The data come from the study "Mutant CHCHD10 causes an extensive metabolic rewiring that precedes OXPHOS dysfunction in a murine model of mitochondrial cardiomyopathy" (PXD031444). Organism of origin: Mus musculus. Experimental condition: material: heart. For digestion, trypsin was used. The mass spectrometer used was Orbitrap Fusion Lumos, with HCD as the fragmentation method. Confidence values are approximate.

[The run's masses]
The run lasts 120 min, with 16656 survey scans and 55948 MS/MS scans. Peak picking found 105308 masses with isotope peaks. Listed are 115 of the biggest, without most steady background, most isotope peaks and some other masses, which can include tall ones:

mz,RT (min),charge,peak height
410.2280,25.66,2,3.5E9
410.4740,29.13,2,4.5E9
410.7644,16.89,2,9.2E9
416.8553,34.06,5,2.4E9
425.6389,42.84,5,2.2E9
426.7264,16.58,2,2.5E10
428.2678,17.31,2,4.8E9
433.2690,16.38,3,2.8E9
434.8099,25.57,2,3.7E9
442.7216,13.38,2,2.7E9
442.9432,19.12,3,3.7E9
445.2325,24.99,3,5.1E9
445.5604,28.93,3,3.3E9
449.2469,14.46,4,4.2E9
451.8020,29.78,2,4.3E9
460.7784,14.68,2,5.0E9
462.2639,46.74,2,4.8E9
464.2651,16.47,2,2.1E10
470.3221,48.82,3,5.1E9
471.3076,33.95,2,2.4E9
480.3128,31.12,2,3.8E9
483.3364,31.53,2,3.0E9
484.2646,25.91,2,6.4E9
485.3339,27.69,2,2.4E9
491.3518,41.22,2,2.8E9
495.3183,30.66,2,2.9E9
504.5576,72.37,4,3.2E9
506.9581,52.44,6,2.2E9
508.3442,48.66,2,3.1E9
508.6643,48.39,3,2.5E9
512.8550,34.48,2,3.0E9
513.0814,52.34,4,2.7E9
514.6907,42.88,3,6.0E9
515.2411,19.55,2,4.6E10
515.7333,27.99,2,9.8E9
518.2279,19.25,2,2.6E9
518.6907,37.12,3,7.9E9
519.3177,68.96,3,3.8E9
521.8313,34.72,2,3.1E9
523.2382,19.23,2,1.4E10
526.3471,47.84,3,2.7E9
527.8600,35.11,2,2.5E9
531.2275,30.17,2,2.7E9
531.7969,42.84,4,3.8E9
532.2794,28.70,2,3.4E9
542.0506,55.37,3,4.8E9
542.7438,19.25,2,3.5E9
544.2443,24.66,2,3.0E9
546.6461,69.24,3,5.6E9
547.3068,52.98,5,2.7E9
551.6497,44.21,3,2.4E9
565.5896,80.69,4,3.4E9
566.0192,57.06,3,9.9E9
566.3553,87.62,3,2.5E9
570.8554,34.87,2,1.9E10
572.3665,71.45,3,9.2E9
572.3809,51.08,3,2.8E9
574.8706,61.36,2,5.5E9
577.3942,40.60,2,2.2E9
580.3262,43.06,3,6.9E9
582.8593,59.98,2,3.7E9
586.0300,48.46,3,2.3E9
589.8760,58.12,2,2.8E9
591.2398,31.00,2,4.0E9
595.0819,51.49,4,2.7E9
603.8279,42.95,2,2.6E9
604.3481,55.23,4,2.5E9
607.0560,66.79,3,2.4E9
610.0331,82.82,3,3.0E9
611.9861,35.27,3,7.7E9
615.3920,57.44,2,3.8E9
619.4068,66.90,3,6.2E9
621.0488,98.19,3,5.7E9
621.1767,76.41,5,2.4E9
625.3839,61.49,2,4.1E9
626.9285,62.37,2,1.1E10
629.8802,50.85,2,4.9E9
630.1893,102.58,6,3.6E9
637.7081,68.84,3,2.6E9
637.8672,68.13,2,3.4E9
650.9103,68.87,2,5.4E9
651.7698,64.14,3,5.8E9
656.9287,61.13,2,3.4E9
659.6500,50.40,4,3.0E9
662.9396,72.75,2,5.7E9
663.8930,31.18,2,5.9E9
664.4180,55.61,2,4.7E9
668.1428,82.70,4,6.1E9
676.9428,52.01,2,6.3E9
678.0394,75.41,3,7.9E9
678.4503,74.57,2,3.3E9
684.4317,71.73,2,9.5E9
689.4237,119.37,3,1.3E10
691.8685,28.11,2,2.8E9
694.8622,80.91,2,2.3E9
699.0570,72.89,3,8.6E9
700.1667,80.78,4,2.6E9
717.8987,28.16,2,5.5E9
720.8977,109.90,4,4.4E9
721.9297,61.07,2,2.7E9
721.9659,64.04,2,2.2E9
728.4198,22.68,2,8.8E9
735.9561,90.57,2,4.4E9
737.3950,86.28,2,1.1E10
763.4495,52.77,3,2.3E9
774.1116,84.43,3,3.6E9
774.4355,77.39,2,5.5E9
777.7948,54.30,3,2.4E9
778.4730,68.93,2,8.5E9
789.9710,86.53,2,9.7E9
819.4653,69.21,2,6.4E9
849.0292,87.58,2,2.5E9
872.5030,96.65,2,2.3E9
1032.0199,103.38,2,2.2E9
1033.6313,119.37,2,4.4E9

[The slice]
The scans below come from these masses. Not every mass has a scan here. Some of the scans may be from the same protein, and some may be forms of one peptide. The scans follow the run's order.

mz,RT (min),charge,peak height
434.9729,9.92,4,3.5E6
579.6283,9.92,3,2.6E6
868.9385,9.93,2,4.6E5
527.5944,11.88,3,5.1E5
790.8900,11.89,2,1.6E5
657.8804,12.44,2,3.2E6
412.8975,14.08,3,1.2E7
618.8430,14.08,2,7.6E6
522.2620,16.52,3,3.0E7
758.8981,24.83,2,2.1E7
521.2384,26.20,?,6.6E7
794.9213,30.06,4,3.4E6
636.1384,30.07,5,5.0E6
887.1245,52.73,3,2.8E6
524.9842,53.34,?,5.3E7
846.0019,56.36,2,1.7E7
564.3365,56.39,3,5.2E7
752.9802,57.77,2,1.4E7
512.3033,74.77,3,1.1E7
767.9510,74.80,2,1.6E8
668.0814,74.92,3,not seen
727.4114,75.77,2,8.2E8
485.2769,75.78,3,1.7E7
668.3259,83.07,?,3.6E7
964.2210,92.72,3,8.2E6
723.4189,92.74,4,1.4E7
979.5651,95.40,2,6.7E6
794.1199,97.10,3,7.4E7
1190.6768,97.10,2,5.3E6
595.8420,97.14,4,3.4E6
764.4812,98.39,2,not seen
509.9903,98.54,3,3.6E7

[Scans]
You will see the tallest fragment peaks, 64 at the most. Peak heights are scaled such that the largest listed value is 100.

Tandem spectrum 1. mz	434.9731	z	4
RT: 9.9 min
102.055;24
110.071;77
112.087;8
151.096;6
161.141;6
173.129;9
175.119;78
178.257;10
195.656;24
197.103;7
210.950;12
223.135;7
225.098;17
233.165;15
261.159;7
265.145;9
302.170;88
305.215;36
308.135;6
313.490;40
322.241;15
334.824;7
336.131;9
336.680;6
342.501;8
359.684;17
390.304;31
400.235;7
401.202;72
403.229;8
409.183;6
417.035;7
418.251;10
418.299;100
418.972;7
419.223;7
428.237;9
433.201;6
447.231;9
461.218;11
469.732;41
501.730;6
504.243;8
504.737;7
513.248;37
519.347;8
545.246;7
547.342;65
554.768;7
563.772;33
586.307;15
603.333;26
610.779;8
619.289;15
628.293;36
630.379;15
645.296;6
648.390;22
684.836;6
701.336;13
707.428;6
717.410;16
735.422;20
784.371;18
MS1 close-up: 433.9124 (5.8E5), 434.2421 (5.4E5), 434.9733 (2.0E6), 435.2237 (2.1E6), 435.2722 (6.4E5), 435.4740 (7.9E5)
Peak identities:
| m/z | ion |
|---|---|
| 175.12 | y1+ +R |
| 223.14 | y3++ +NR |
| 603.33 | y5+ +GT |
| 302.17 | y5++ |
| 359.68 | y6++ +D |
| 433.20 | y7++ +M[Oxidation] |
| 501.73 | y8++ +H |
| 334.82 | y8+++ |
| 545.25 | y9++ +S |
| 418.30 | b1+ +[TMTpro]-I |
| 547.34 | b2+ +E |
| 648.39 | b3+ +T |
| 735.42 | b4+ +S |
| 428.24 | y3-NH3+ |
| 265.15 | y4-NH3++ |
| 586.31 | y5-NH3+ |
| 701.34 | y6-NH3+ |
| 401.20 | y7-CH4SO++ |
| 469.73 | y8-CH4SO++ |
| 513.25 | y9-CH4SO++ |
| 630.38 | b3-H2O+ |
| 717.41 | b4-H2O+ |
| 390.30 | a1+ |
| 519.35 | a2+ |
| 707.43 | a4+ |
| 418.97 | p-CH4SO++++ |
| 197.10 | internal SH-CO |
| 225.10 | internal SH |
| 102.06 | immonium E |
| 110.07 | immonium H |
| 112.09 | immonium R-NH3 |
| 305.22 | cleaved tag |
| 419.22 | p-CH4SO++++ M+1 |
Sequences that fit:
- [TMTpro]-IETSHM[Oxidation]DGTNRR (99%)
From: Nidogen-1 (Nid1, P10493)

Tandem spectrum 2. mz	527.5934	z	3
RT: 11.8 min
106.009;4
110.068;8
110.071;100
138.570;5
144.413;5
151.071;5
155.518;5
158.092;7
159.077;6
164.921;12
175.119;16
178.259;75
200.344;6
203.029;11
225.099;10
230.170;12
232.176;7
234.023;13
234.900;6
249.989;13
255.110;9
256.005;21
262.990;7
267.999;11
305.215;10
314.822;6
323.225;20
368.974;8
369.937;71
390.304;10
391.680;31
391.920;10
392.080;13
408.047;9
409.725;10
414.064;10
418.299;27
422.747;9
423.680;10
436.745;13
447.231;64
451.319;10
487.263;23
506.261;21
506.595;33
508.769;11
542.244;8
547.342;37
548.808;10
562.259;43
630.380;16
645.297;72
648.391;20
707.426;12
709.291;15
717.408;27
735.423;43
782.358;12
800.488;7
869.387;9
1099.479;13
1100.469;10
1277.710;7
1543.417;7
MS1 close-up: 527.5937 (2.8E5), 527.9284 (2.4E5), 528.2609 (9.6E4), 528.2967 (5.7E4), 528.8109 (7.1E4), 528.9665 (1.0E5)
Against scan 1, this peptide measures about 156.10 Da lighter. The peaks in common include that scan's b1+, b2+, b3+, b4+ and y1+. Moved by the same mass, divided by the ion's charge: scan 1's y5+ to 447.23 (y4+ here), y8++ to 423.68 (y7++ here).
Peak identities:
| m/z | ion |
|---|---|
| 175.12 | y1+ +R |
| 447.23 | y4+ +GTN |
| 562.26 | y5+ +D |
| 709.29 | y6+ +M[Oxidation] |
| 423.68 | y7++ +H |
| 418.30 | b1+ +[TMTpro]-I |
| 547.34 | b2+ +E |
| 648.39 | b3+ +T |
| 735.42 | b4+ +S |
| 436.75 | b5++ +H |
| 158.09 | y1-NH3+ |
| 645.30 | y6-CH4SO+ |
| 782.36 | y7-CH4SO+ |
| 391.68 | y7-CH4SO++ |
| 869.39 | y8-CH4SO+ |
| 1099.48 | y10-CH4SO+ |
| 630.38 | b3-H2O+ |
| 717.41 | b4-H2O+ |
| 390.30 | a1+ |
| 707.43 | a4+ |
| 506.26 | p-CH4SO+++ |
| 110.07 | immonium H |
| 305.22 | cleaved tag |
| 506.60 | p-CH4SO+++ M+1 |
Sequences that fit:
- [TMTpro]-IETSHM[Oxidation]DGTNR (99%)
From: Nidogen-1 (Nid1, P10493)

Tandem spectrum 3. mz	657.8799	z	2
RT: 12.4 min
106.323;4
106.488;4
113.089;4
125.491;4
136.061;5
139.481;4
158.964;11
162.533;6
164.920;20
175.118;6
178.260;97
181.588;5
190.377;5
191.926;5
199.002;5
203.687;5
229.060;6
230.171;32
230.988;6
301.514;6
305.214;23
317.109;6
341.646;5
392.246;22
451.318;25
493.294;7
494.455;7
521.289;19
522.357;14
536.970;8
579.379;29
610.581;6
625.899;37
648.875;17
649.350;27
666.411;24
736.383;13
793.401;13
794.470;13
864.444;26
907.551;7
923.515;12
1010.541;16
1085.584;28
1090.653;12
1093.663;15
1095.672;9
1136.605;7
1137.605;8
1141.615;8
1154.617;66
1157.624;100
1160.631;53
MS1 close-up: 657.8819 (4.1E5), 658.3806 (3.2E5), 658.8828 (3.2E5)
Peak identities:
| m/z | ion |
|---|---|
| 451.32 | y1+ +K[TMTpro] |
| 522.36 | y2+ +A |
| 579.38 | y3+ +G |
| 666.41 | y4+ +S |
| 794.47 | y5+ +Q |
| 923.52 | y6+ +E |
| 392.25 | b1+ +[TMTpro]-S |
| 521.29 | b2+ +E |
| 649.35 | b3+ +Q |
| 736.38 | b4+ +S |
| 793.40 | b5+ +G |
| 864.44 | b6+ +A |
| 493.29 | a2+ |
| 648.88 | p-H2O++ |
| 305.21 | cleaved tag |
Sequences that fit:
- [TMTpro]-SEQSGAK[TMTpro] (99%)
From: Heat shock protein beta-1 (Hspb1, P14602)

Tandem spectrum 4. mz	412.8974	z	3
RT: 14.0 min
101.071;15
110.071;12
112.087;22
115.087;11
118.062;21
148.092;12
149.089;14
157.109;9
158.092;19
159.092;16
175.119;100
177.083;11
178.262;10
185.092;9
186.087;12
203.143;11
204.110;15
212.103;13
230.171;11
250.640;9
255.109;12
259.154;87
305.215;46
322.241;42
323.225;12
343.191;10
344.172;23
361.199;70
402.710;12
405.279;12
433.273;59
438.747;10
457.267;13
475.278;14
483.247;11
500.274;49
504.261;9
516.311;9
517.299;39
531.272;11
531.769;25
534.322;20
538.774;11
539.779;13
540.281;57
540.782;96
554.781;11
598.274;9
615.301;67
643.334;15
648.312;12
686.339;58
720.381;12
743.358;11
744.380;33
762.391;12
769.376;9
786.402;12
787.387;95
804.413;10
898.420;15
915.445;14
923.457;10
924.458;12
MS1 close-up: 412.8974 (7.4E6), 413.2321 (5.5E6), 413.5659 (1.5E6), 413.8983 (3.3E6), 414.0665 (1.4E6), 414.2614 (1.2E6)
Peak identities:
| m/z | ion |
|---|---|
| 175.12 | y1+ +R |
| 361.20 | y2+ +W |
| 517.30 | y3+ +R |
| 259.15 | y3++ |
| 804.41 | y6+ +TAD |
| 402.71 | y6++ |
| 433.27 | b1+ +[TMTpro]-Q |
| 534.32 | b2+ +T |
| 720.38 | b4+ +AD |
| 438.75 | b5++ +R |
| 157.11 | y1-H2O+ |
| 158.09 | y1-NH3+ |
| 343.19 | y2-H2O+ |
| 344.17 | y2-NH3+ |
| 500.27 | y3-NH3+ |
| 250.64 | y3-NH3++ |
| 615.30 | y4-NH3+ |
| 686.34 | y5-NH3+ |
| 786.40 | y6-H2O+ |
| 787.39 | y6-NH3+ |
| 516.31 | b2-H2O+ |
| 405.28 | a1+ |
| 101.07 | immonium Q |
| 112.09 | immonium R-NH3 |
| 159.09 | immonium W |
| 305.22 | cleaved tag |
Sequences that fit:
- [TMTpro]-QTADRWR (99%)
From: Heat shock protein beta-1 (Hspb1, P14602)

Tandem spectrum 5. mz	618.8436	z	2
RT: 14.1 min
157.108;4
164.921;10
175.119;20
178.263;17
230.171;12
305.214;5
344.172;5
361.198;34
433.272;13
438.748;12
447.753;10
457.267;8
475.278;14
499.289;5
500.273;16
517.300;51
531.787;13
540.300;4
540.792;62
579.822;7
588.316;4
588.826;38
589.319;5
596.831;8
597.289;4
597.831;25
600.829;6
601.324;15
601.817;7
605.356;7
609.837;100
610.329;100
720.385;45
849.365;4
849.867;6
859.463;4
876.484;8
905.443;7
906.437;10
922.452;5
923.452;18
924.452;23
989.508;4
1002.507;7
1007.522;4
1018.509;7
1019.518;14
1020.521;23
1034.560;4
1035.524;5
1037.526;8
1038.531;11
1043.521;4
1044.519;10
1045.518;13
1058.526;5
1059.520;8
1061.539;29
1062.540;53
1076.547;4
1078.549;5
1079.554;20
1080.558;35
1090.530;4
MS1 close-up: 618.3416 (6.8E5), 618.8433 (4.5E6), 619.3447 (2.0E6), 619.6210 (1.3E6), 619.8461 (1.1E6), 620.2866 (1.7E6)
Same neutral mass as scan 4, in a different charge state and at about the same time. The peaks in common include scan 4's b1+, b4+, b5++, y1+, y2+ and y3+.
Peak identities:
| m/z | ion |
|---|---|
| 175.12 | y1+ +R |
| 361.20 | y2+ +W |
| 517.30 | y3+ +R |
| 433.27 | b1+ +[TMTpro]-Q |
| 605.36 | b3+ +TA |
| 720.39 | b4+ +D |
| 876.48 | b5+ +R |
| 438.75 | b5++ |
| 531.79 | b6++ +W |
| 157.11 | y1-H2O+ |
| 344.17 | y2-NH3+ |
| 499.29 | y3-H2O+ |
| 500.27 | y3-NH3+ |
| 859.46 | b5-NH3+ |
| 609.84 | p-H2O++ |
| 610.33 | p-NH3++ |
| 305.21 | cleaved tag |
Sequences that fit:
- [TMTpro]-QTADRWR (95%)
From: Heat shock protein beta-1 (Hspb1, P14602)

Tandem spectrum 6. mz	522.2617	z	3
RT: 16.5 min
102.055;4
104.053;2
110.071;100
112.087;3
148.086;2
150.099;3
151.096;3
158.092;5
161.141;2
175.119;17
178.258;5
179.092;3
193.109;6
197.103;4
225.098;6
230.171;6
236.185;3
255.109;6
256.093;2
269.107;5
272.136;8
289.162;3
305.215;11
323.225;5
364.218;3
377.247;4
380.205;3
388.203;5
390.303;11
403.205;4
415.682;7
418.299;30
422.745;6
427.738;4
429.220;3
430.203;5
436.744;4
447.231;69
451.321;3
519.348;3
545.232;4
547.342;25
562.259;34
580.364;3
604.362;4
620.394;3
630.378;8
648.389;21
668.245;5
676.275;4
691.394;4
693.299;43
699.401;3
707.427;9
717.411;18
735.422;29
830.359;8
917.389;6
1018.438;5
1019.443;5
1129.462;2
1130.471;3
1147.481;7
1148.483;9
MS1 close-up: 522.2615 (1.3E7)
Compared with scan 2, this peptide measures about 16.00 Da lighter. The peaks in common include scan 2's b1+, b2+, b3+, b4+, b5++, y1+, y4+ and y5+. Shifted by that mass, divided by the ion's charge: scan 2's y6+ to 693.30, y7++ to 415.68.
Peak identities:
| m/z | ion |
|---|---|
| 175.12 | y1+ +R |
| 289.16 | y2+ +N |
| 447.23 | y4+ +GT |
| 562.26 | y5+ +D |
| 693.30 | y6+ +M |
| 830.36 | y7+ +H |
| 415.68 | y7++ |
| 917.39 | y8+ +S |
| 1018.44 | y9+ +T |
| 1147.48 | y10+ +E |
| 418.30 | b1+ +[TMTpro]-I |
| 547.34 | b2+ +E |
| 648.39 | b3+ +T |
| 735.42 | b4+ +S |
| 436.74 | b5++ +H |
| 158.09 | y1-NH3+ |
| 272.14 | y2-NH3+ |
| 429.22 | y4-H2O+ |
| 430.20 | y4-NH3+ |
| 545.23 | y5-NH3+ |
| 676.28 | y6-NH3+ |
| 1129.46 | y10-H2O+ |
| 630.38 | b3-H2O+ |
| 717.41 | b4-H2O+ |
| 427.74 | b5-H2O++ |
| 390.30 | a1+ |
| 519.35 | a2+ |
| 620.39 | a3+ |
| 707.43 | a4+ |
| 197.10 | internal SH-CO |
| 225.10 | internal SH |
| 269.11 | internal HM |
| 102.06 | immonium E |
| 104.05 | immonium M |
| 110.07 | immonium H |
| 112.09 | immonium R-NH3 |
| 305.22 | cleaved tag |
| 1019.44 | y9+ M+1 |
| 1130.47 | y10-H2O+ M+1 |
| 1148.48 | y10+ M+1 |
Sequences that fit:
- [TMTpro]-IETSHMDGTNR (99%)
From: Nidogen-1 (Nid1, P10493)

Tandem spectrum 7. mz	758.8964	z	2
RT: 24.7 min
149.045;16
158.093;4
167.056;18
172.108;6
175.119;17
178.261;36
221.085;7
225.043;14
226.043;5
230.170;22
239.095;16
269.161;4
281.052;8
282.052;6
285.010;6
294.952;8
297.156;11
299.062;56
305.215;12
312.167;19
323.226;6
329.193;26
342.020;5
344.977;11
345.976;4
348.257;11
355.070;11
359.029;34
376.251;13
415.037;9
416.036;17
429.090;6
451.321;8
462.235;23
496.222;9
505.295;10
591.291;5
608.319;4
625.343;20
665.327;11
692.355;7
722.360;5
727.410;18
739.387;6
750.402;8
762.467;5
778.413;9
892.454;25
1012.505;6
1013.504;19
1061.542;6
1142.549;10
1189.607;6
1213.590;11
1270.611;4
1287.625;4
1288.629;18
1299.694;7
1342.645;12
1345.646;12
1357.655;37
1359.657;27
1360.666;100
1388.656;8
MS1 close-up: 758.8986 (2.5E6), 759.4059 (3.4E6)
Peak identities:
| m/z | ion |
|---|---|
| 175.12 | y1+ +R |
| 329.19 | y3+ +PG |
| 625.34 | y6+ +PAQ |
| 739.39 | y7+ +N |
| 1012.51 | y9+ +C[Carbamidomethyl]L |
| 376.25 | b1+ +[TMTpro]-A |
| 505.30 | b2+ +E |
| 665.33 | b3+ +C[Carbamidomethyl] |
| 778.41 | b4+ +L |
| 892.45 | b5+ +N |
| 158.09 | y1-NH3+ |
| 312.17 | y3-NH3+ |
| 608.32 | y6-NH3+ |
| 722.36 | y7-NH3+ |
| 348.26 | a1+ |
| 297.16 | internal PAQ |
| 305.22 | cleaved tag |
Sequences that fit:
- [TMTpro]-AEC[Carbamidomethyl]LNPAQPGR (99%)
From: Nidogen-1 (Nid1, P10493)

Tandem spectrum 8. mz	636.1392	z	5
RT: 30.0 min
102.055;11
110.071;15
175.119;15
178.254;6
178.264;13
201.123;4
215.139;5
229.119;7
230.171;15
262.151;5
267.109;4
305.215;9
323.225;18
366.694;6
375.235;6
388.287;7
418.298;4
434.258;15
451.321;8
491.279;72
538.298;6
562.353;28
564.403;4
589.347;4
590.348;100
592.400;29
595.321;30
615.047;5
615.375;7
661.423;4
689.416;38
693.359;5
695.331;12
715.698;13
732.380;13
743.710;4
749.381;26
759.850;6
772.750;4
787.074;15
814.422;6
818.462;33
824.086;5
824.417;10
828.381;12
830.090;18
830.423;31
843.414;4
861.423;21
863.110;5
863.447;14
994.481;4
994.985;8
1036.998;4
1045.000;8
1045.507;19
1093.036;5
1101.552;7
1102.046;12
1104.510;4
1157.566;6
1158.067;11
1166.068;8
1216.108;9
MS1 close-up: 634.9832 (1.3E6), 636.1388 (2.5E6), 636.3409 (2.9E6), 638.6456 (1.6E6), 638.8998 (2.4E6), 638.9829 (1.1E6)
Peak identities:
| m/z | ion |
|---|---|
| 175.12 | y1+ +R |
| 262.15 | y2+ +S |
| 375.24 | y3+ +I |
| 538.30 | y4+ +Y |
| 595.32 | y5+ +G |
| 732.38 | y6+ +H |
| 366.69 | y6++ |
| 861.42 | y7+ +E |
| 1104.51 | y9+ +QD |
| 695.33 | y11++ +ER |
| 759.85 | y12++ +E |
| 828.38 | y13++ +H |
| 715.70 | y15+++ +GK[TMTpro] |
| 749.38 | y16+++ +T |
| 787.07 | y17+++ +I |
| 830.09 | y18+++ +E |
| 863.11 | y19+++ +V |
| 434.26 | b1+ +[TMTpro]-E |
| 491.28 | b2+ +G |
| 590.35 | b3+ +V |
| 689.42 | b4+ +V |
| 818.46 | b5+ +E |
| 772.75 | b15+++ |
| 843.41 | y7-H2O+ |
| 562.35 | a3+ |
| 661.42 | a4+ |
| 201.12 | internal IS |
| 215.14 | internal IT |
| 229.12 | internal VE |
| 267.11 | internal HE |
| 102.06 | immonium E |
| 110.07 | immonium H |
| 305.22 | cleaved tag |
| 830.42 | y18+++ M+1 |
| 863.45 | y19+++ M+1 |
Sequences that fit:
- [TMTpro]-EGVVEITGK[TMTpro]HEERQDEHGYISR (99%)
From: Heat shock protein beta-1 (Hspb1, P14602)

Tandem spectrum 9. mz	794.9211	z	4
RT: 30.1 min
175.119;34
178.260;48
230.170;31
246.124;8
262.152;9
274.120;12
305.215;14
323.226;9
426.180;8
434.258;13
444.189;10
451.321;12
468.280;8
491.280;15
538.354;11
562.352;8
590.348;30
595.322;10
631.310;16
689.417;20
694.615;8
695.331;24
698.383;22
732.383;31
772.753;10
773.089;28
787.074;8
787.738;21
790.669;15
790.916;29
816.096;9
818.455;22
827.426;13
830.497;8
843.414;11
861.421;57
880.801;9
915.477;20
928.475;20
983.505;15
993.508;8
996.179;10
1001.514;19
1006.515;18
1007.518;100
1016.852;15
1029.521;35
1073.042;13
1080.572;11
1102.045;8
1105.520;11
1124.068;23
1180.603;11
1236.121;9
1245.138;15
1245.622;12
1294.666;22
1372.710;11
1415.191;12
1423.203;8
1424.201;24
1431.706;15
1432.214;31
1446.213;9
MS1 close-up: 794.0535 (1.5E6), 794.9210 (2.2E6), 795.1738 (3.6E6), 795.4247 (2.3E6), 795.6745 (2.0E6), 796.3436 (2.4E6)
The same neutral mass as scan 8, in a different charge state and at about the same time. Shared peaks include scan 8's b15+++, y1+, y2+, y5+, y6+, y7+, y11++ and y17+++.
Peak identities:
| m/z | ion |
|---|---|
| 175.12 | y1+ +R |
| 262.15 | y2+ +S |
| 595.32 | y5+ +GYI |
| 732.38 | y6+ +H |
| 861.42 | y7+ +E |
| 695.33 | y11++ |
| 1073.04 | y15++ |
| 787.07 | y17+++ +IT |
| 434.26 | b1+ +[TMTpro]-E |
| 491.28 | b2+ +G |
| 590.35 | b3+ +V |
| 689.42 | b4+ +V |
| 818.46 | b5+ +E |
| 772.75 | b15+++ |
| 1001.51 | b21+++ |
| 843.41 | y7-H2O+ |
| 1236.12 | y18-NH3++ |
| 562.35 | a3+ |
| 790.67 | p-NH3++++ |
| 305.22 | cleaved tag |
| 790.92 | p-NH3++++ M+1 |
Sequences that fit:
- [TMTpro]-EGVVEITGK[TMTpro]HEERQDEHGYISR (99%)
From: Heat shock protein beta-1 (Hspb1, P14602)

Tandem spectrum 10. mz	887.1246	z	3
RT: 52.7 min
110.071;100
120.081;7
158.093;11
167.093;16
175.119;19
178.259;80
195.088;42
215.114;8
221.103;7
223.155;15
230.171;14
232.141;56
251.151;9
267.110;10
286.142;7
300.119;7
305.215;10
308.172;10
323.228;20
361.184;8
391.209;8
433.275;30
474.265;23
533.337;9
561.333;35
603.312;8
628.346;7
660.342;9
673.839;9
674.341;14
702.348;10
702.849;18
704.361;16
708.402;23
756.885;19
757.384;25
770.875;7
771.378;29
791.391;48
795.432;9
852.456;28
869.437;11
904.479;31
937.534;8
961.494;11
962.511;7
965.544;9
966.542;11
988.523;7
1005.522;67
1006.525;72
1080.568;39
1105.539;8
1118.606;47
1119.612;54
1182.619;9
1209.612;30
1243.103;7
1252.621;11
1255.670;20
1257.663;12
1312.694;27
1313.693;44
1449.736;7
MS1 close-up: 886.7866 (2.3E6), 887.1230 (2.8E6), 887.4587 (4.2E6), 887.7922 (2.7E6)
Peak identities:
| m/z | ion |
|---|---|
| 175.12 | y1+ +R |
| 232.14 | y2+ +G |
| 361.18 | y3+ +E |
| 474.27 | y4+ +L |
| 603.31 | y5+ +E |
| 704.36 | y6+ +T |
| 791.39 | y7+ +S |
| 904.48 | y8+ +I |
| 1005.52 | y9+ +T |
| 1118.61 | y10+ +L |
| 1255.67 | y11+ +H |
| 1312.69 | y12+ +G |
| 1449.74 | y13+ +H |
| 433.28 | b1+ +[TMTpro]-Q |
| 561.33 | b2+ +Q |
| 708.40 | b3+ +F |
| 795.43 | b4+ +S |
| 852.46 | b5+ +G |
| 965.54 | b6+ +I |
| 1080.57 | b7+ +D |
| 1209.61 | b8+ +E |
| 673.84 | b9++ +H |
| 702.35 | b10++ +G |
| 770.88 | b11++ +H |
| 158.09 | y1-NH3+ |
| 215.11 | y2-NH3+ |
| 869.44 | b13-NH3++ |
| 533.34 | a2+ |
| 167.09 | internal HG-CO |
| 195.09 | internal HG |
| 223.16 | internal HL-CO |
| 251.15 | internal HL |
| 267.11 | internal EH |
| 286.14 | internal GID |
| 308.17 | internal GHL |
| 110.07 | immonium H |
| 120.08 | immonium F |
| 305.22 | cleaved tag |
| 674.34 | b9++ M+1 |
| 702.85 | b10++ M+1 |
| 771.38 | b11++ M+1 |
| 966.54 | b6+ M+1 |
| 1006.53 | y9+ M+1 |
| 1119.61 | y10+ M+1 |
| 1313.69 | y12+ M+1 |
Sequences that fit:
- [TMTpro]-QQFSGIDEHGHLTISTELEGR isolated at M+1 (99%)
From: Nidogen-1 (Nid1, P10493)

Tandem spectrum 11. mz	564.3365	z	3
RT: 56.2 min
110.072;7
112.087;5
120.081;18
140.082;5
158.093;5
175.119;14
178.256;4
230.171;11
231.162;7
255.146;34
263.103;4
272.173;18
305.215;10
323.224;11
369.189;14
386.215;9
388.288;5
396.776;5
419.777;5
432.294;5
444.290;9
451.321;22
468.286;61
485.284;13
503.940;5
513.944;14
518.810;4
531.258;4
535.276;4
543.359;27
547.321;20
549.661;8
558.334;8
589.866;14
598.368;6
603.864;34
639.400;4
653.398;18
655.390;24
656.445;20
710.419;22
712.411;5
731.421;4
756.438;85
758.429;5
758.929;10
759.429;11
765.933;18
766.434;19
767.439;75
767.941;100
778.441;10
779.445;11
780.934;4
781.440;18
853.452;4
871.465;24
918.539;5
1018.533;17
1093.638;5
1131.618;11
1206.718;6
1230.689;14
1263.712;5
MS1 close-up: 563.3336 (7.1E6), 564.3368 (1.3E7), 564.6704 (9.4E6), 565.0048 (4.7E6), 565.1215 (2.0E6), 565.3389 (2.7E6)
Peak identities:
| m/z | ion |
|---|---|
| 175.12 | y1+ +R |
| 272.17 | y2+ +P |
| 386.22 | y3+ +N |
| 485.28 | y4+ +V |
| 598.37 | y5+ +L |
| 655.39 | y6+ +G |
| 756.44 | y7+ +T |
| 871.47 | y8+ +D |
| 1018.53 | y9+ +F |
| 1131.62 | y10+ +L |
| 1230.69 | y11+ +V |
| 231.16 | b1++ +[TMTpro]-R |
| 468.29 | b5++ |
| 518.81 | b6++ +T |
| 1093.64 | b7+ +G |
| 547.32 | b7++ |
| 1206.72 | b8+ +L |
| 603.86 | b8++ |
| 653.40 | b9++ +V |
| 710.42 | b10++ +N |
| 158.09 | y1-NH3+ |
| 255.15 | y2-NH3+ |
| 369.19 | y3-NH3+ |
| 853.45 | y8-H2O+ |
| 543.36 | b2-NH3+ |
| 656.45 | b3-NH3+ |
| 918.54 | b5-NH3+ |
| 558.33 | p-H2O+++ |
| 263.10 | internal FD |
| 112.09 | immonium R-NH3 |
| 120.08 | immonium F |
| 305.22 | cleaved tag |
Sequences that fit:
- [TMTpro]-RVLFDTGLVNPR (99%)
From: Nidogen-1 (Nid1, P10493)

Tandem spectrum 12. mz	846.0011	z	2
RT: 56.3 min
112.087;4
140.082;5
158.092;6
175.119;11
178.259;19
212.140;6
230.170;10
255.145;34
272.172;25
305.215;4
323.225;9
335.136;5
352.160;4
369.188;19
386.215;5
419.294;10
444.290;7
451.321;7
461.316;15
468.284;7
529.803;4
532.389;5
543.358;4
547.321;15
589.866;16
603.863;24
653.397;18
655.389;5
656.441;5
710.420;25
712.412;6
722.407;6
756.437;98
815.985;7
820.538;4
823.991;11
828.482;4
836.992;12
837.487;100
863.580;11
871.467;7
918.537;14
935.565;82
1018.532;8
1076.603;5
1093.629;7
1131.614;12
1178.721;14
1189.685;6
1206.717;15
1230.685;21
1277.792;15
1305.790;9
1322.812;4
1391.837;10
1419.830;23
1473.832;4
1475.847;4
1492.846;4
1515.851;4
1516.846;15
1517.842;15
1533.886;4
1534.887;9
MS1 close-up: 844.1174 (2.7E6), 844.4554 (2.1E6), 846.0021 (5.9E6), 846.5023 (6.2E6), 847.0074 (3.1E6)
Same neutral mass as scan 11, in a different charge state and at about the same time. The peaks in common include scan 11's y2+, y3+, y6+, y7+, y8+, y9+, y10+ and y11+.
Peak identities:
| m/z | ion |
|---|---|
| 175.12 | y1+ +R |
| 272.17 | y2+ +P |
| 386.22 | y3+ +N |
| 655.39 | y6+ +GLV |
| 756.44 | y7+ +T |
| 871.47 | y8+ +D |
| 1018.53 | y9+ +F |
| 1131.61 | y10+ +L |
| 1230.69 | y11+ +V |
| 461.32 | b1+ +[TMTpro]-R |
| 820.54 | b4+ +VLF |
| 935.57 | b5+ +D |
| 1093.63 | b7+ +TG |
| 547.32 | b7++ |
| 1206.72 | b8+ +L |
| 603.86 | b8++ |
| 1305.79 | b9+ +V |
| 653.40 | b9++ |
| 1419.83 | b10+ +N |
| 710.42 | b10++ |
| 158.09 | y1-NH3+ |
| 255.15 | y2-NH3+ |
| 369.19 | y3-NH3+ |
| 543.36 | b2-NH3+ |
| 656.44 | b3-NH3+ |
| 918.54 | b5-NH3+ |
| 1076.60 | b7-NH3+ |
| 1189.69 | b8-NH3+ |
| 532.39 | a2+ |
| 1178.72 | a8+ |
| 1277.79 | a9+ |
| 1391.84 | a10+ |
| 836.99 | p-H2O++ |
| 837.49 | p-NH3++ |
| 112.09 | immonium R-NH3 |
| 305.22 | cleaved tag |
Sequences that fit:
- [TMTpro]-RVLFDTGLVNPR (99%)
From: Nidogen-1 (Nid1, P10493)

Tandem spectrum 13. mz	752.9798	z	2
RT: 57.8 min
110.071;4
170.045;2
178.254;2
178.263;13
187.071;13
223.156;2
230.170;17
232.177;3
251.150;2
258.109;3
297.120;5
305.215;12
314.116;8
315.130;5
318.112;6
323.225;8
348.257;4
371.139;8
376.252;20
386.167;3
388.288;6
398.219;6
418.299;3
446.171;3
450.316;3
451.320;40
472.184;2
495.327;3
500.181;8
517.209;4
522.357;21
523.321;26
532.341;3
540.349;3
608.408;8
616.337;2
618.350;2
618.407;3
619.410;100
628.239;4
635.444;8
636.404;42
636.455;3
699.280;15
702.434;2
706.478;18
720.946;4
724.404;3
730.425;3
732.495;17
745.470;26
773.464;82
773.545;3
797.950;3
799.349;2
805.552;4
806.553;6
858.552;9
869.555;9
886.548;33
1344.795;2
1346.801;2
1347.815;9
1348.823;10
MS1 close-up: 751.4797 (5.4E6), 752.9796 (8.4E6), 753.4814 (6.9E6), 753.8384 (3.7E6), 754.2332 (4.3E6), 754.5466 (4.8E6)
Peak identities:
| m/z | ion |
|---|---|
| 451.32 | y1+ +K[TMTpro] |
| 522.36 | y2+ +A |
| 619.41 | y3+ +P |
| 732.50 | y4+ +I |
| 869.56 | y5+ +H |
| 376.25 | b1+ +[TMTpro]-A |
| 523.32 | b2+ +F |
| 636.40 | b3+ +L |
| 773.46 | b4+ +H |
| 886.55 | b5+ +I |
| 348.26 | a1+ |
| 495.33 | a2+ |
| 608.41 | a3+ |
| 745.47 | a4+ |
| 858.55 | a5+ |
| 223.16 | internal LH-CO |
| 251.15 | internal LH |
| 398.22 | internal FLH |
| 110.07 | immonium H |
| 305.22 | cleaved tag |
Sequences that fit:
- [TMTpro]-AFLHIPAK[TMTpro] (99%)
From: Nidogen-1 (Nid1, P10493)

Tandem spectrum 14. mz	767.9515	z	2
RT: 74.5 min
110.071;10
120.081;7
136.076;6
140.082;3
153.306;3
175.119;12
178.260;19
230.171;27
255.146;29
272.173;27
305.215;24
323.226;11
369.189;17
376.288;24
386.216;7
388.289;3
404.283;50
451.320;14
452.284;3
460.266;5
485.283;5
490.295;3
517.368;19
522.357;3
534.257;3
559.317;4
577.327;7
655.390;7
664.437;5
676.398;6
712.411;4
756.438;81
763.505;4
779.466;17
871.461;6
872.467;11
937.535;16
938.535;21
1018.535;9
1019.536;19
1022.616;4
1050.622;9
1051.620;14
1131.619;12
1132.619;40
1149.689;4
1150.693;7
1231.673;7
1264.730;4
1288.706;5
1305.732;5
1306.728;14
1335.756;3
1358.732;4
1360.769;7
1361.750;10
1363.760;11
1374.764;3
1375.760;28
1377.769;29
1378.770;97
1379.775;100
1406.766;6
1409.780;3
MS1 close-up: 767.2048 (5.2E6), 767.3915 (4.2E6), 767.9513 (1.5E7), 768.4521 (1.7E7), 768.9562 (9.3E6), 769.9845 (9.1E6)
Relative to scan 12, the neutral mass is about 156.10 Da lighter. Recurring here: scan 12's y1+, y2+, y3+, y6+, y7+, y8+, y9+ and y10+. Moved by the same mass: scan 12's b4+ to 664.44 (b3+ here), b5+ to 779.47 (b4+ here), b7+ to 937.54 (b6+ here), b8+ to 1050.62 (b7+ here), b9+ to 1149.69 (b8+ here).
Peak identities:
| m/z | ion |
|---|---|
| 175.12 | y1+ +R |
| 272.17 | y2+ +P |
| 386.22 | y3+ +N |
| 485.28 | y4+ +V |
| 655.39 | y6+ +GL |
| 756.44 | y7+ +T |
| 871.46 | y8+ +D |
| 1018.54 | y9+ +F |
| 1131.62 | y10+ +L |
| 404.28 | b1+ +[TMTpro]-V |
| 517.37 | b2+ +L |
| 664.44 | b3+ +F |
| 779.47 | b4+ +D |
| 937.54 | b6+ +TG |
| 1050.62 | b7+ +L |
| 1149.69 | b8+ +V |
| 255.15 | y2-NH3+ |
| 369.19 | y3-NH3+ |
| 376.29 | a1+ |
| 1022.62 | a7+ |
| 120.08 | immonium F |
| 305.22 | cleaved tag |
Sequences that fit:
- [TMTpro]-VLFDTGLVNPR (99%)
From: Nidogen-1 (Nid1, P10493)

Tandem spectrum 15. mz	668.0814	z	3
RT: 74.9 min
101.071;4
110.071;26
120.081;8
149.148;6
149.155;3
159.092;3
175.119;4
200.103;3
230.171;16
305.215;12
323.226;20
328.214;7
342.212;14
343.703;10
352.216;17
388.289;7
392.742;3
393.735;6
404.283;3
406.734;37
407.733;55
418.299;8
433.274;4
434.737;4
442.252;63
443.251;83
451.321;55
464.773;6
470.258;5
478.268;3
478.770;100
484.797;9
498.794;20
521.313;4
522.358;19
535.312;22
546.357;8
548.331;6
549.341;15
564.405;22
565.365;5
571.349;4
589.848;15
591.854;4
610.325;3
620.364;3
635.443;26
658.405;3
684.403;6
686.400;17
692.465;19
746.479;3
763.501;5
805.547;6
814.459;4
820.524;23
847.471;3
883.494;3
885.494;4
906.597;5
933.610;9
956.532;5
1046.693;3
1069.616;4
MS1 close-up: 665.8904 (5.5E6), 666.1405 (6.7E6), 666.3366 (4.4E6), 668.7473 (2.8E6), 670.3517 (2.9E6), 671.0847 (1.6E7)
Peak identities:
| m/z | ion |
|---|---|
| 451.32 | y1+ +K[TMTpro] |
| 564.41 | y2+ +L |
| 635.44 | y3+ +A |
| 763.50 | y4+ +Q |
| 820.52 | y5+ +G |
| 933.61 | y6+ +L |
| 1046.69 | y7+ +L |
| 418.30 | b1+ +[TMTpro]-L |
| 549.34 | b2+ +M |
| 686.40 | b3+ +H |
| 343.70 | b3++ |
| 814.46 | b4+ +Q |
| 407.73 | b4++ |
| 885.49 | b5+ +A |
| 443.25 | b5++ |
| 956.53 | b6+ +A |
| 478.77 | b6++ |
| 1069.62 | b7+ +L |
| 535.31 | b7++ |
| 591.85 | b8++ +L |
| 620.36 | b9++ +G |
| 746.48 | y4-NH3+ |
| 434.74 | b5-NH3++ |
| 470.26 | b6-NH3++ |
| 658.41 | a3+ |
| 200.10 | internal QA |
| 101.07 | immonium Q |
| 110.07 | immonium H |
| 305.22 | cleaved tag |
Sequences that fit:
- [TMTpro]-LMHQAALLGQALK[TMTpro] (90%)
From: Thioredoxin reductase 1, cytoplasmic (Txnrd1, Q9JMH6)

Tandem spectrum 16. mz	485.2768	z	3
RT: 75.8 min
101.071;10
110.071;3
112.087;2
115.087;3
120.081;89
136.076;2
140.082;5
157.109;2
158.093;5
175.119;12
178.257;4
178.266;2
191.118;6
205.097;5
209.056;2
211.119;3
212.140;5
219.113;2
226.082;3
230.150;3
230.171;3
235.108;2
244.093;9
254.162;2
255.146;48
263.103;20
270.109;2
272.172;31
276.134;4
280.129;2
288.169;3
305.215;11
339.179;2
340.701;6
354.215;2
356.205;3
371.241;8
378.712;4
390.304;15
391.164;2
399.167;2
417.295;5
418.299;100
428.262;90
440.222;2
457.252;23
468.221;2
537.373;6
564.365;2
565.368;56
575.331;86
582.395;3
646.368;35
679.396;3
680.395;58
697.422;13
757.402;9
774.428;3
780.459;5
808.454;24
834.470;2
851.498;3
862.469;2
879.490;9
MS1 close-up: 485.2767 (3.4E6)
Peak identities:
| m/z | ion |
|---|---|
| 175.12 | y1+ +R |
| 272.17 | y2+ +P |
| 371.24 | y3+ +V |
| 428.26 | y4+ +G |
| 575.33 | y5+ +F |
| 288.17 | y5++ |
| 646.37 | y6+ +A |
| 774.43 | y7+ +Q |
| 418.30 | b1+ +[TMTpro]-L |
| 565.37 | b2+ +F |
| 680.40 | b3+ +D |
| 808.45 | b4+ +Q |
| 879.49 | b5+ +A |
| 157.11 | y1-H2O+ |
| 158.09 | y1-NH3+ |
| 254.16 | y2-H2O+ |
| 255.15 | y2-NH3+ |
| 354.22 | y3-NH3+ |
| 757.40 | y7-NH3+ |
| 862.47 | b5-NH3+ |
| 390.30 | a1+ |
| 537.37 | a2+ |
| 780.46 | a4+ |
| 851.50 | a5+ |
| 191.12 | internal AF-CO |
| 205.10 | internal FG |
| 219.11 | internal AF |
| 235.11 | internal FD-CO |
| 244.09 | internal DQ |
| 263.10 | internal FD |
| 276.13 | internal AFG |
| 391.16 | internal FDQ |
| 101.07 | immonium Q |
| 112.09 | immonium R-NH3 |
| 120.08 | immonium F |
| 305.22 | cleaved tag |
Sequences that fit:
- [TMTpro]-LFDQAFGVPR (99%)
From: Heat shock protein beta-1 (Hspb1, P14602)

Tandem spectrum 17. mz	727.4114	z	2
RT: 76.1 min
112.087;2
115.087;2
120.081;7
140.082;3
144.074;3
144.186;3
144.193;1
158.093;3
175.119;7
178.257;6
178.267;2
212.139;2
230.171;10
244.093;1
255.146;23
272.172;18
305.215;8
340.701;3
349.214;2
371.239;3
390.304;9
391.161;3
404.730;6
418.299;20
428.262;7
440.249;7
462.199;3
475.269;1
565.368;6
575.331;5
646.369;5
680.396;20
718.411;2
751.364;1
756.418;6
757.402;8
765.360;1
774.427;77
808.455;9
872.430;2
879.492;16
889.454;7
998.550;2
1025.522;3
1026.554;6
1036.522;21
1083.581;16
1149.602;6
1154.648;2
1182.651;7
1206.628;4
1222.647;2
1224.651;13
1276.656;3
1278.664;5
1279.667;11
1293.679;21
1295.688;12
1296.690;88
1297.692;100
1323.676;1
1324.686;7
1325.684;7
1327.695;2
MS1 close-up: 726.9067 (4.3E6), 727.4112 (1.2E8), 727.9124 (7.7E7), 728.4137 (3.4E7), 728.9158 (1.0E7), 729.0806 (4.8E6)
Same neutral mass as scan 16, at another charge and at about the same time. The peaks in common include scan 16's b5+, y1+, y2+, y3+, y4+, y5+, y6+ and y7+.
Peak identities:
| m/z | ion |
|---|---|
| 175.12 | y1+ +R |
| 272.17 | y2+ +P |
| 371.24 | y3+ +V |
| 428.26 | y4+ +G |
| 575.33 | y5+ +F |
| 646.37 | y6+ +A |
| 774.43 | y7+ +Q |
| 889.45 | y8+ +D |
| 1036.52 | y9+ +F |
| 418.30 | b1+ +[TMTpro]-L |
| 565.37 | b2+ +F |
| 680.40 | b3+ +D |
| 808.46 | b4+ +Q |
| 879.49 | b5+ +A |
| 1026.55 | b6+ +F |
| 1083.58 | b7+ +G |
| 1182.65 | b8+ +V |
| 158.09 | y1-NH3+ |
| 255.15 | y2-NH3+ |
| 757.40 | y7-NH3+ |
| 872.43 | y8-NH3+ |
| 390.30 | a1+ |
| 1154.65 | a8+ |
| 718.41 | p-H2O++ |
| 244.09 | internal DQ |
| 391.16 | internal FDQ |
| 462.20 | internal FDQA |
| 112.09 | immonium R-NH3 |
| 120.08 | immonium F |
| 305.22 | cleaved tag |
Sequences that fit:
- [TMTpro]-LFDQAFGVPR (99%)
From: Heat shock protein beta-1 (Hspb1, P14602)

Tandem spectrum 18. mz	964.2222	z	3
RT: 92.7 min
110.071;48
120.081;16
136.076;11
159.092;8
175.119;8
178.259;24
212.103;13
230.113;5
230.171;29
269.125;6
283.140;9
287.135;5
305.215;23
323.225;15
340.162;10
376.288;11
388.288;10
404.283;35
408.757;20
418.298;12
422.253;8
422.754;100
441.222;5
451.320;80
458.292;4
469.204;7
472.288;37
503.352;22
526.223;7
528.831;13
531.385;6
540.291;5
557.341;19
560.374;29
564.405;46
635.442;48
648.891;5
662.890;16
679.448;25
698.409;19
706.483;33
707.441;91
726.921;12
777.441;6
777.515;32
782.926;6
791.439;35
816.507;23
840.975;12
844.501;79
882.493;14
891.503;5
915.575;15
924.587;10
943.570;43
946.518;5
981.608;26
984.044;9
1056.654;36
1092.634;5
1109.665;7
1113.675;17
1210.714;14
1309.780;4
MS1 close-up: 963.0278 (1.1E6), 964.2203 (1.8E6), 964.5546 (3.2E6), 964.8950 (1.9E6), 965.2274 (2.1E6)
Peak identities:
| m/z | ion |
|---|---|
| 451.32 | y1+ +K[TMTpro] |
| 564.41 | y2+ +L |
| 635.44 | y3+ +A |
| 706.48 | y4+ +A |
| 777.52 | y5+ +A |
| 924.59 | y6+ +F |
| 981.61 | y7+ +G |
| 1109.67 | y8+ +Q |
| 1309.78 | y10+ +VT |
| 404.28 | b1+ +[TMTpro]-V |
| 503.35 | b2+ +V |
| 560.37 | b3+ +G |
| 707.44 | b4+ +F |
| 844.50 | b5+ +H |
| 422.75 | b5++ |
| 943.57 | b6+ +V |
| 472.29 | b6++ |
| 1056.65 | b7+ +L |
| 528.83 | b7++ |
| 1113.68 | b8+ +G |
| 557.34 | b8++ |
| 662.89 | b10++ +PN |
| 698.41 | b11++ +A |
| 726.92 | b12++ +G |
| 791.44 | b13++ +E |
| 840.98 | b14++ +V |
| 891.50 | b15++ +T |
| 984.04 | b17++ +QG |
| 1092.63 | y8-NH3+ |
| 782.93 | b13-NH3++ |
| 882.49 | b15-H2O++ |
| 946.52 | b16-H2O++ |
| 376.29 | a1+ |
| 679.45 | a4+ |
| 816.51 | a5+ |
| 915.58 | a6+ |
| 212.10 | internal PN |
| 230.11 | internal TQ |
| 269.13 | internal GPN |
| 283.14 | internal PNA |
| 287.14 | internal TQG |
| 340.16 | internal GPNA |
| 441.22 | internal VGFH |
| 469.20 | internal PNAGE |
| 110.07 | immonium H |
| 120.08 | immonium F |
| 305.22 | cleaved tag |
Sequences that fit:
- [TMTpro]-VVGFHVLGPNAGEVTQGFAAALK[TMTpro] (99%)
From: Thioredoxin reductase 1, cytoplasmic (Txnrd1, Q9JMH6)

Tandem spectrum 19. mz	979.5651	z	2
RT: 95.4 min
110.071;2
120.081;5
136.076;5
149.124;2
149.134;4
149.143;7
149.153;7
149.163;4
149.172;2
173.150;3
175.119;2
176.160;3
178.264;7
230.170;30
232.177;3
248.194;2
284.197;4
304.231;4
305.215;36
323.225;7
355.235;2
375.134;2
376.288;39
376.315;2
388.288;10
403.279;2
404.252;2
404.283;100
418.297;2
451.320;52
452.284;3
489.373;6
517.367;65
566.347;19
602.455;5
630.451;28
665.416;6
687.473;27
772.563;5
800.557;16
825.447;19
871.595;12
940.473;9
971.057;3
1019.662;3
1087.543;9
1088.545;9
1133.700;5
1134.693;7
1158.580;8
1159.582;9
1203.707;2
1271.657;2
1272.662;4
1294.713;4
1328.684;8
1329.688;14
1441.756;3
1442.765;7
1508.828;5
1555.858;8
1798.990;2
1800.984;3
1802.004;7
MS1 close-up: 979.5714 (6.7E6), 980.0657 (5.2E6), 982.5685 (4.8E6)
Peak identities:
| m/z | ion |
|---|---|
| 451.32 | y1+ +K[TMTpro] |
| 566.35 | y2+ +D |
| 665.42 | y3+ +V |
| 825.45 | y4+ +C[Carbamidomethyl] |
| 940.47 | y5+ +D |
| 1087.54 | y6+ +F |
| 1158.58 | y7+ +A |
| 1271.66 | y8+ +L |
| 1328.68 | y9+ +G |
| 1441.76 | y10+ +I |
| 404.28 | b1+ +[TMTpro]-V |
| 517.37 | b2+ +I |
| 630.45 | b3+ +I |
| 687.47 | b4+ +G |
| 800.56 | b5+ +L |
| 871.60 | b6+ +A |
| 1133.70 | b8+ +FD |
| 376.29 | a1+ |
| 489.37 | a2+ |
| 602.46 | a3+ |
| 772.56 | a5+ |
| 971.06 | p-NH3++ |
| 284.20 | internal IIG |
| 355.24 | internal IGLA |
| 375.13 | internal DC[Carbamidomethyl]V |
| 120.08 | immonium F |
| 305.22 | cleaved tag |
| 1088.55 | y6+ M+1 |
| 1159.58 | y7+ M+1 |
Sequences that fit:
- [TMTpro]-VIIGLAFDC[Carbamidomethyl]VDK[TMTpro] (99%)
From: Nidogen-1 (Nid1, P10493)

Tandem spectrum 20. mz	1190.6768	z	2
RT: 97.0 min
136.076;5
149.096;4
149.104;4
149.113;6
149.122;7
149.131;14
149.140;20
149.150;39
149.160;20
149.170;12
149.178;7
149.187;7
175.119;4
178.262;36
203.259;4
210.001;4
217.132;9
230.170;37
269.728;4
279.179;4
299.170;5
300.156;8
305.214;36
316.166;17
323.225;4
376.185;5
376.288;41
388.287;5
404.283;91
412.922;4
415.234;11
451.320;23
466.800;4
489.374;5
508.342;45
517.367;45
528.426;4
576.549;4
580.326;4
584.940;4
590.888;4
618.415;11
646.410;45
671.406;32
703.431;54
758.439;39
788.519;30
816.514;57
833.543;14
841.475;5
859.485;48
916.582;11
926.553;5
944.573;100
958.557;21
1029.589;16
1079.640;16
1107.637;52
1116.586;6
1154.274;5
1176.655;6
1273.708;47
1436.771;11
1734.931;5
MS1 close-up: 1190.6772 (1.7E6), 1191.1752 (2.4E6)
Peak identities:
| m/z | ion |
|---|---|
| 451.32 | y1+ +K[TMTpro] |
| 508.34 | y2+ +G |
| 671.41 | y3+ +Y |
| 758.44 | y4+ +S |
| 859.49 | y5+ +T |
| 958.56 | y6+ +V |
| 1029.59 | y7+ +A |
| 1176.66 | y8+ +F |
| 1273.71 | y9+ +P |
| 1436.77 | y10+ +Y |
| 1734.93 | y13+ +GLQ |
| 404.28 | b1+ +[TMTpro]-V |
| 517.37 | b2+ +L |
| 646.41 | b3+ +E |
| 703.43 | b4+ +G |
| 816.51 | b5+ +L |
| 944.57 | b6+ +Q |
| 1107.64 | b7+ +Y |
| 841.48 | y5-H2O+ |
| 580.33 | y8-NH3++ |
| 376.29 | a1+ |
| 489.37 | a2+ |
| 618.42 | a3+ |
| 788.52 | a5+ |
| 916.58 | a6+ |
| 1079.64 | a7+ |
| 299.17 | internal GLQ |
| 300.16 | internal LEG |
| 316.17 | internal PFA |
| 415.23 | internal PFAV |
| 136.08 | immonium Y |
| 305.21 | cleaved tag |
Sequences that fit:
- [TMTpro]-VLEGLQYPFAVTSYGK[TMTpro] (99%)
From: Nidogen-1 (Nid1, P10493)

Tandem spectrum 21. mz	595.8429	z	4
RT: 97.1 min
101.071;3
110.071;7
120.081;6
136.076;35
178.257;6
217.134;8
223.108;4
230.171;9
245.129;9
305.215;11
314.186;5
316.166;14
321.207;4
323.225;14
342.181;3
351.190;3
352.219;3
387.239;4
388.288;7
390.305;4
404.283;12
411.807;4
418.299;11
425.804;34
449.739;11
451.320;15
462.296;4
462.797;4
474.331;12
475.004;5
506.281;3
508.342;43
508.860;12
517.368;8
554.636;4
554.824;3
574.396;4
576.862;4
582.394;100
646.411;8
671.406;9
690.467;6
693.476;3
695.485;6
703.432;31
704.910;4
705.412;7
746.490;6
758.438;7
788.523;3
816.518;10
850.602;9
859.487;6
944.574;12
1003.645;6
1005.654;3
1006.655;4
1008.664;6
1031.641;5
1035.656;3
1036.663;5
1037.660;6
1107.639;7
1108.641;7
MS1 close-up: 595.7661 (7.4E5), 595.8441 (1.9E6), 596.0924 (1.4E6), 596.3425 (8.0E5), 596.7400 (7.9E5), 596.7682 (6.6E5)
The same neutral mass as scan 20, at another charge and at about the same time. Shared peaks include scan 20's b5+, b6+, b7+, y1+, y2+, y3+, y4+ and y5+.
Peak identities:
| m/z | ion |
|---|---|
| 451.32 | y1+ +K[TMTpro] |
| 508.34 | y2+ +G |
| 671.41 | y3+ +Y |
| 758.44 | y4+ +S |
| 859.49 | y5+ +T |
| 404.28 | b1+ +[TMTpro]-V |
| 517.37 | b2+ +L |
| 646.41 | b3+ +E |
| 703.43 | b4+ +G |
| 816.52 | b5+ +L |
| 944.57 | b6+ +Q |
| 1107.64 | b7+ +Y |
| 788.52 | a5+ |
| 316.17 | internal PFA |
| 101.07 | immonium Q |
| 120.08 | immonium F |
| 136.08 | immonium Y |
| 305.22 | cleaved tag |
| 1108.64 | b7+ M+1 |
Sequences that fit:
- [TMTpro]-VLEGLQYPFAVTSYGK[TMTpro] (99%)
From: Nidogen-1 (Nid1, P10493)

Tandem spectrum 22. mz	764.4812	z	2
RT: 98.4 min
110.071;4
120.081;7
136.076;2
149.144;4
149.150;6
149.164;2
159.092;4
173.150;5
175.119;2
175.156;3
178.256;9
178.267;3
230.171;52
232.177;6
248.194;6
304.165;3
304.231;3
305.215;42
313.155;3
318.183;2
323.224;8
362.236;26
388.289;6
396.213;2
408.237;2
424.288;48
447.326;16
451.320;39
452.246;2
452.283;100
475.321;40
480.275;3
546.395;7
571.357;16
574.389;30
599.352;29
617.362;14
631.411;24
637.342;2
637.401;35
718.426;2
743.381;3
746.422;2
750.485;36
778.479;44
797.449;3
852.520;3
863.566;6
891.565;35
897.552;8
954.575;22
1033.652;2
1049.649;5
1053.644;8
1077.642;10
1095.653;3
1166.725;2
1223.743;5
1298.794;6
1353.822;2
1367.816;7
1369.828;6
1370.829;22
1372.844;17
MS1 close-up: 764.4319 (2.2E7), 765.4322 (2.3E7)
Peak identities:
| m/z | ion |
|---|---|
| 451.32 | y1+ +K[TMTpro] |
| 637.40 | y2+ +W |
| 750.49 | y3+ +L |
| 897.55 | y4+ +F |
| 954.58 | y5+ +G |
| 1053.64 | y6+ +V |
| 1166.73 | y7+ +L |
| 362.24 | b1+ +[TMTpro]-G |
| 475.32 | b2+ +L |
| 574.39 | b3+ +V |
| 631.41 | b4+ +G |
| 778.48 | b5+ +F |
| 891.57 | b6+ +L |
| 1077.64 | b7+ +W |
| 447.33 | a2+ |
| 546.40 | a3+ |
| 863.57 | a6+ |
| 1049.65 | a7+ |
| 304.17 | internal VGF |
| 318.18 | internal GFL |
| 120.08 | immonium F |
| 159.09 | immonium W |
| 305.22 | cleaved tag |
Sequences that fit:
- [TMTpro]-GLVGFLWK[TMTpro] (99%)
From: Nidogen-1 (Nid1, P10493)

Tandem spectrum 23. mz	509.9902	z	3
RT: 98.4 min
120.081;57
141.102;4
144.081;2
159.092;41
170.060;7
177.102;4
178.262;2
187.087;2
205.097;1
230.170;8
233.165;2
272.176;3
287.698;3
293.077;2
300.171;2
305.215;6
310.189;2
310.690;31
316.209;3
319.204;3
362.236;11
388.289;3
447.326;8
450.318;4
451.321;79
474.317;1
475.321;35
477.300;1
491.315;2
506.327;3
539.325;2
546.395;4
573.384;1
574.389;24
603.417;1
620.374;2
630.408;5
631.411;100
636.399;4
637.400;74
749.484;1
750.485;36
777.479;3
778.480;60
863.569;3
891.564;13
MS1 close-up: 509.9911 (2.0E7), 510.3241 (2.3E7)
The same neutral mass as scan 22, in a different charge state and at about the same time. Recurring here: that scan's b2+, b3+, b4+, b5+, b6+, y1+, y2+ and y3+.
Peak identities:
| m/z | ion |
|---|---|
| 451.32 | y1+ +K[TMTpro] |
| 637.40 | y2+ +W |
| 319.20 | y2++ |
| 750.49 | y3+ +L |
| 362.24 | b1+ +[TMTpro]-G |
| 475.32 | b2+ +L |
| 574.39 | b3+ +V |
| 631.41 | b4+ +G |
| 778.48 | b5+ +F |
| 891.56 | b6+ +L |
| 620.37 | y2-NH3+ |
| 310.69 | y2-NH3++ |
| 447.33 | a2+ |
| 546.40 | a3+ |
| 603.42 | a4+ |
| 863.57 | a6+ |
| 177.10 | internal GF-CO |
| 205.10 | internal GF |
| 272.18 | internal LW-CO |
| 300.17 | internal LW |
| 120.08 | immonium F |
| 159.09 | immonium W |
| 305.22 | cleaved tag |
Sequences that fit:
- [TMTpro]-GLVGFLWK[TMTpro] (99%)
From: Nidogen-1 (Nid1, P10493)

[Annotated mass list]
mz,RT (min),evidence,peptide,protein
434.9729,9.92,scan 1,[TMTpro]-IETSHM[Oxidation]DGTNRR,Nid1
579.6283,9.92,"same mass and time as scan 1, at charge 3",[TMTpro]-IETSHM[Oxidation]DGTNRR,Nid1
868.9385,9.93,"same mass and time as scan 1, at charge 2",[TMTpro]-IETSHM[Oxidation]DGTNRR,Nid1
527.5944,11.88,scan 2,[TMTpro]-IETSHM[Oxidation]DGTNR,Nid1
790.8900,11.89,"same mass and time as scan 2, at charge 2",[TMTpro]-IETSHM[Oxidation]DGTNR,Nid1
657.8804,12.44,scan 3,[TMTpro]-SEQSGAK[TMTpro],Hspb1
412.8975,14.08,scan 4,[TMTpro]-QTADRWR,Hspb1
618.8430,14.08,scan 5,[TMTpro]-QTADRWR,Hspb1
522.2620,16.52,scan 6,[TMTpro]-IETSHMDGTNR,Nid1
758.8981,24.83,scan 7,[TMTpro]-AEC[Carbamidomethyl]LNPAQPGR,Nid1
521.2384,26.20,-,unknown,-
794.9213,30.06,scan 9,[TMTpro]-EGVVEITGK[TMTpro]HEERQDEHGYISR,Hspb1
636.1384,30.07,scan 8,[TMTpro]-EGVVEITGK[TMTpro]HEERQDEHGYISR,Hspb1
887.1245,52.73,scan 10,[TMTpro]-QQFSGIDEHGHLTISTELEGR isolated at M+1,Nid1
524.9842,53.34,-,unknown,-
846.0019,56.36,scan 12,[TMTpro]-RVLFDTGLVNPR,Nid1
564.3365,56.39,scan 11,[TMTpro]-RVLFDTGLVNPR,Nid1
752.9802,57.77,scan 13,[TMTpro]-AFLHIPAK[TMTpro],Nid1
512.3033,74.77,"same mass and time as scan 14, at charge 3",[TMTpro]-VLFDTGLVNPR,Nid1
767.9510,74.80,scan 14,[TMTpro]-VLFDTGLVNPR,Nid1
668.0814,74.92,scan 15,[TMTpro]-LMHQAALLGQALK[TMTpro],Txnrd1
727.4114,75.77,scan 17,[TMTpro]-LFDQAFGVPR,Hspb1
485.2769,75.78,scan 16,[TMTpro]-LFDQAFGVPR,Hspb1
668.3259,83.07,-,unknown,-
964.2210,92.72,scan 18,[TMTpro]-VVGFHVLGPNAGEVTQGFAAALK[TMTpro],Txnrd1
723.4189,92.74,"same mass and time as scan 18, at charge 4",[TMTpro]-VVGFHVLGPNAGEVTQGFAAALK[TMTpro],Txnrd1
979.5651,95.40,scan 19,[TMTpro]-VIIGLAFDC[Carbamidomethyl]VDK[TMTpro],Nid1
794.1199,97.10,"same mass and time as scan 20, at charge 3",[TMTpro]-VLEGLQYPFAVTSYGK[TMTpro],Nid1
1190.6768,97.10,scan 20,[TMTpro]-VLEGLQYPFAVTSYGK[TMTpro],Nid1
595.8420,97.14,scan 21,[TMTpro]-VLEGLQYPFAVTSYGK[TMTpro],Nid1
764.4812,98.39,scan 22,[TMTpro]-GLVGFLWK[TMTpro],Nid1
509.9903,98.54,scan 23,[TMTpro]-GLVGFLWK[TMTpro],Nid1

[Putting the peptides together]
- Scans 1, 2, 6, 7, 10, 11, 12, 13, 14, 19, 20, 21, 22 and 23: 10 peptides of Nidogen-1 (Nid1, P10493). These scans cover residues 224-231, 533-553, 969-988, 1054-1065, 1088-1099, 1131-1141 and 1144-1159 of its 1245 residues.
- Scans 3, 4, 5, 8, 9, 16 and 17: 4 peptides of Heat shock protein beta-1 (Hspb1, P14602). These scans cover residues 29-38, 94-100, 119-140 and 203-209 of its 209 residues.
- Scans 15 and 18: 2 peptides of Thioredoxin reductase 1, cytoplasmic (Txnrd1, Q9JMH6). These scans cover residues 183-195 and 549-571 of its 613 residues.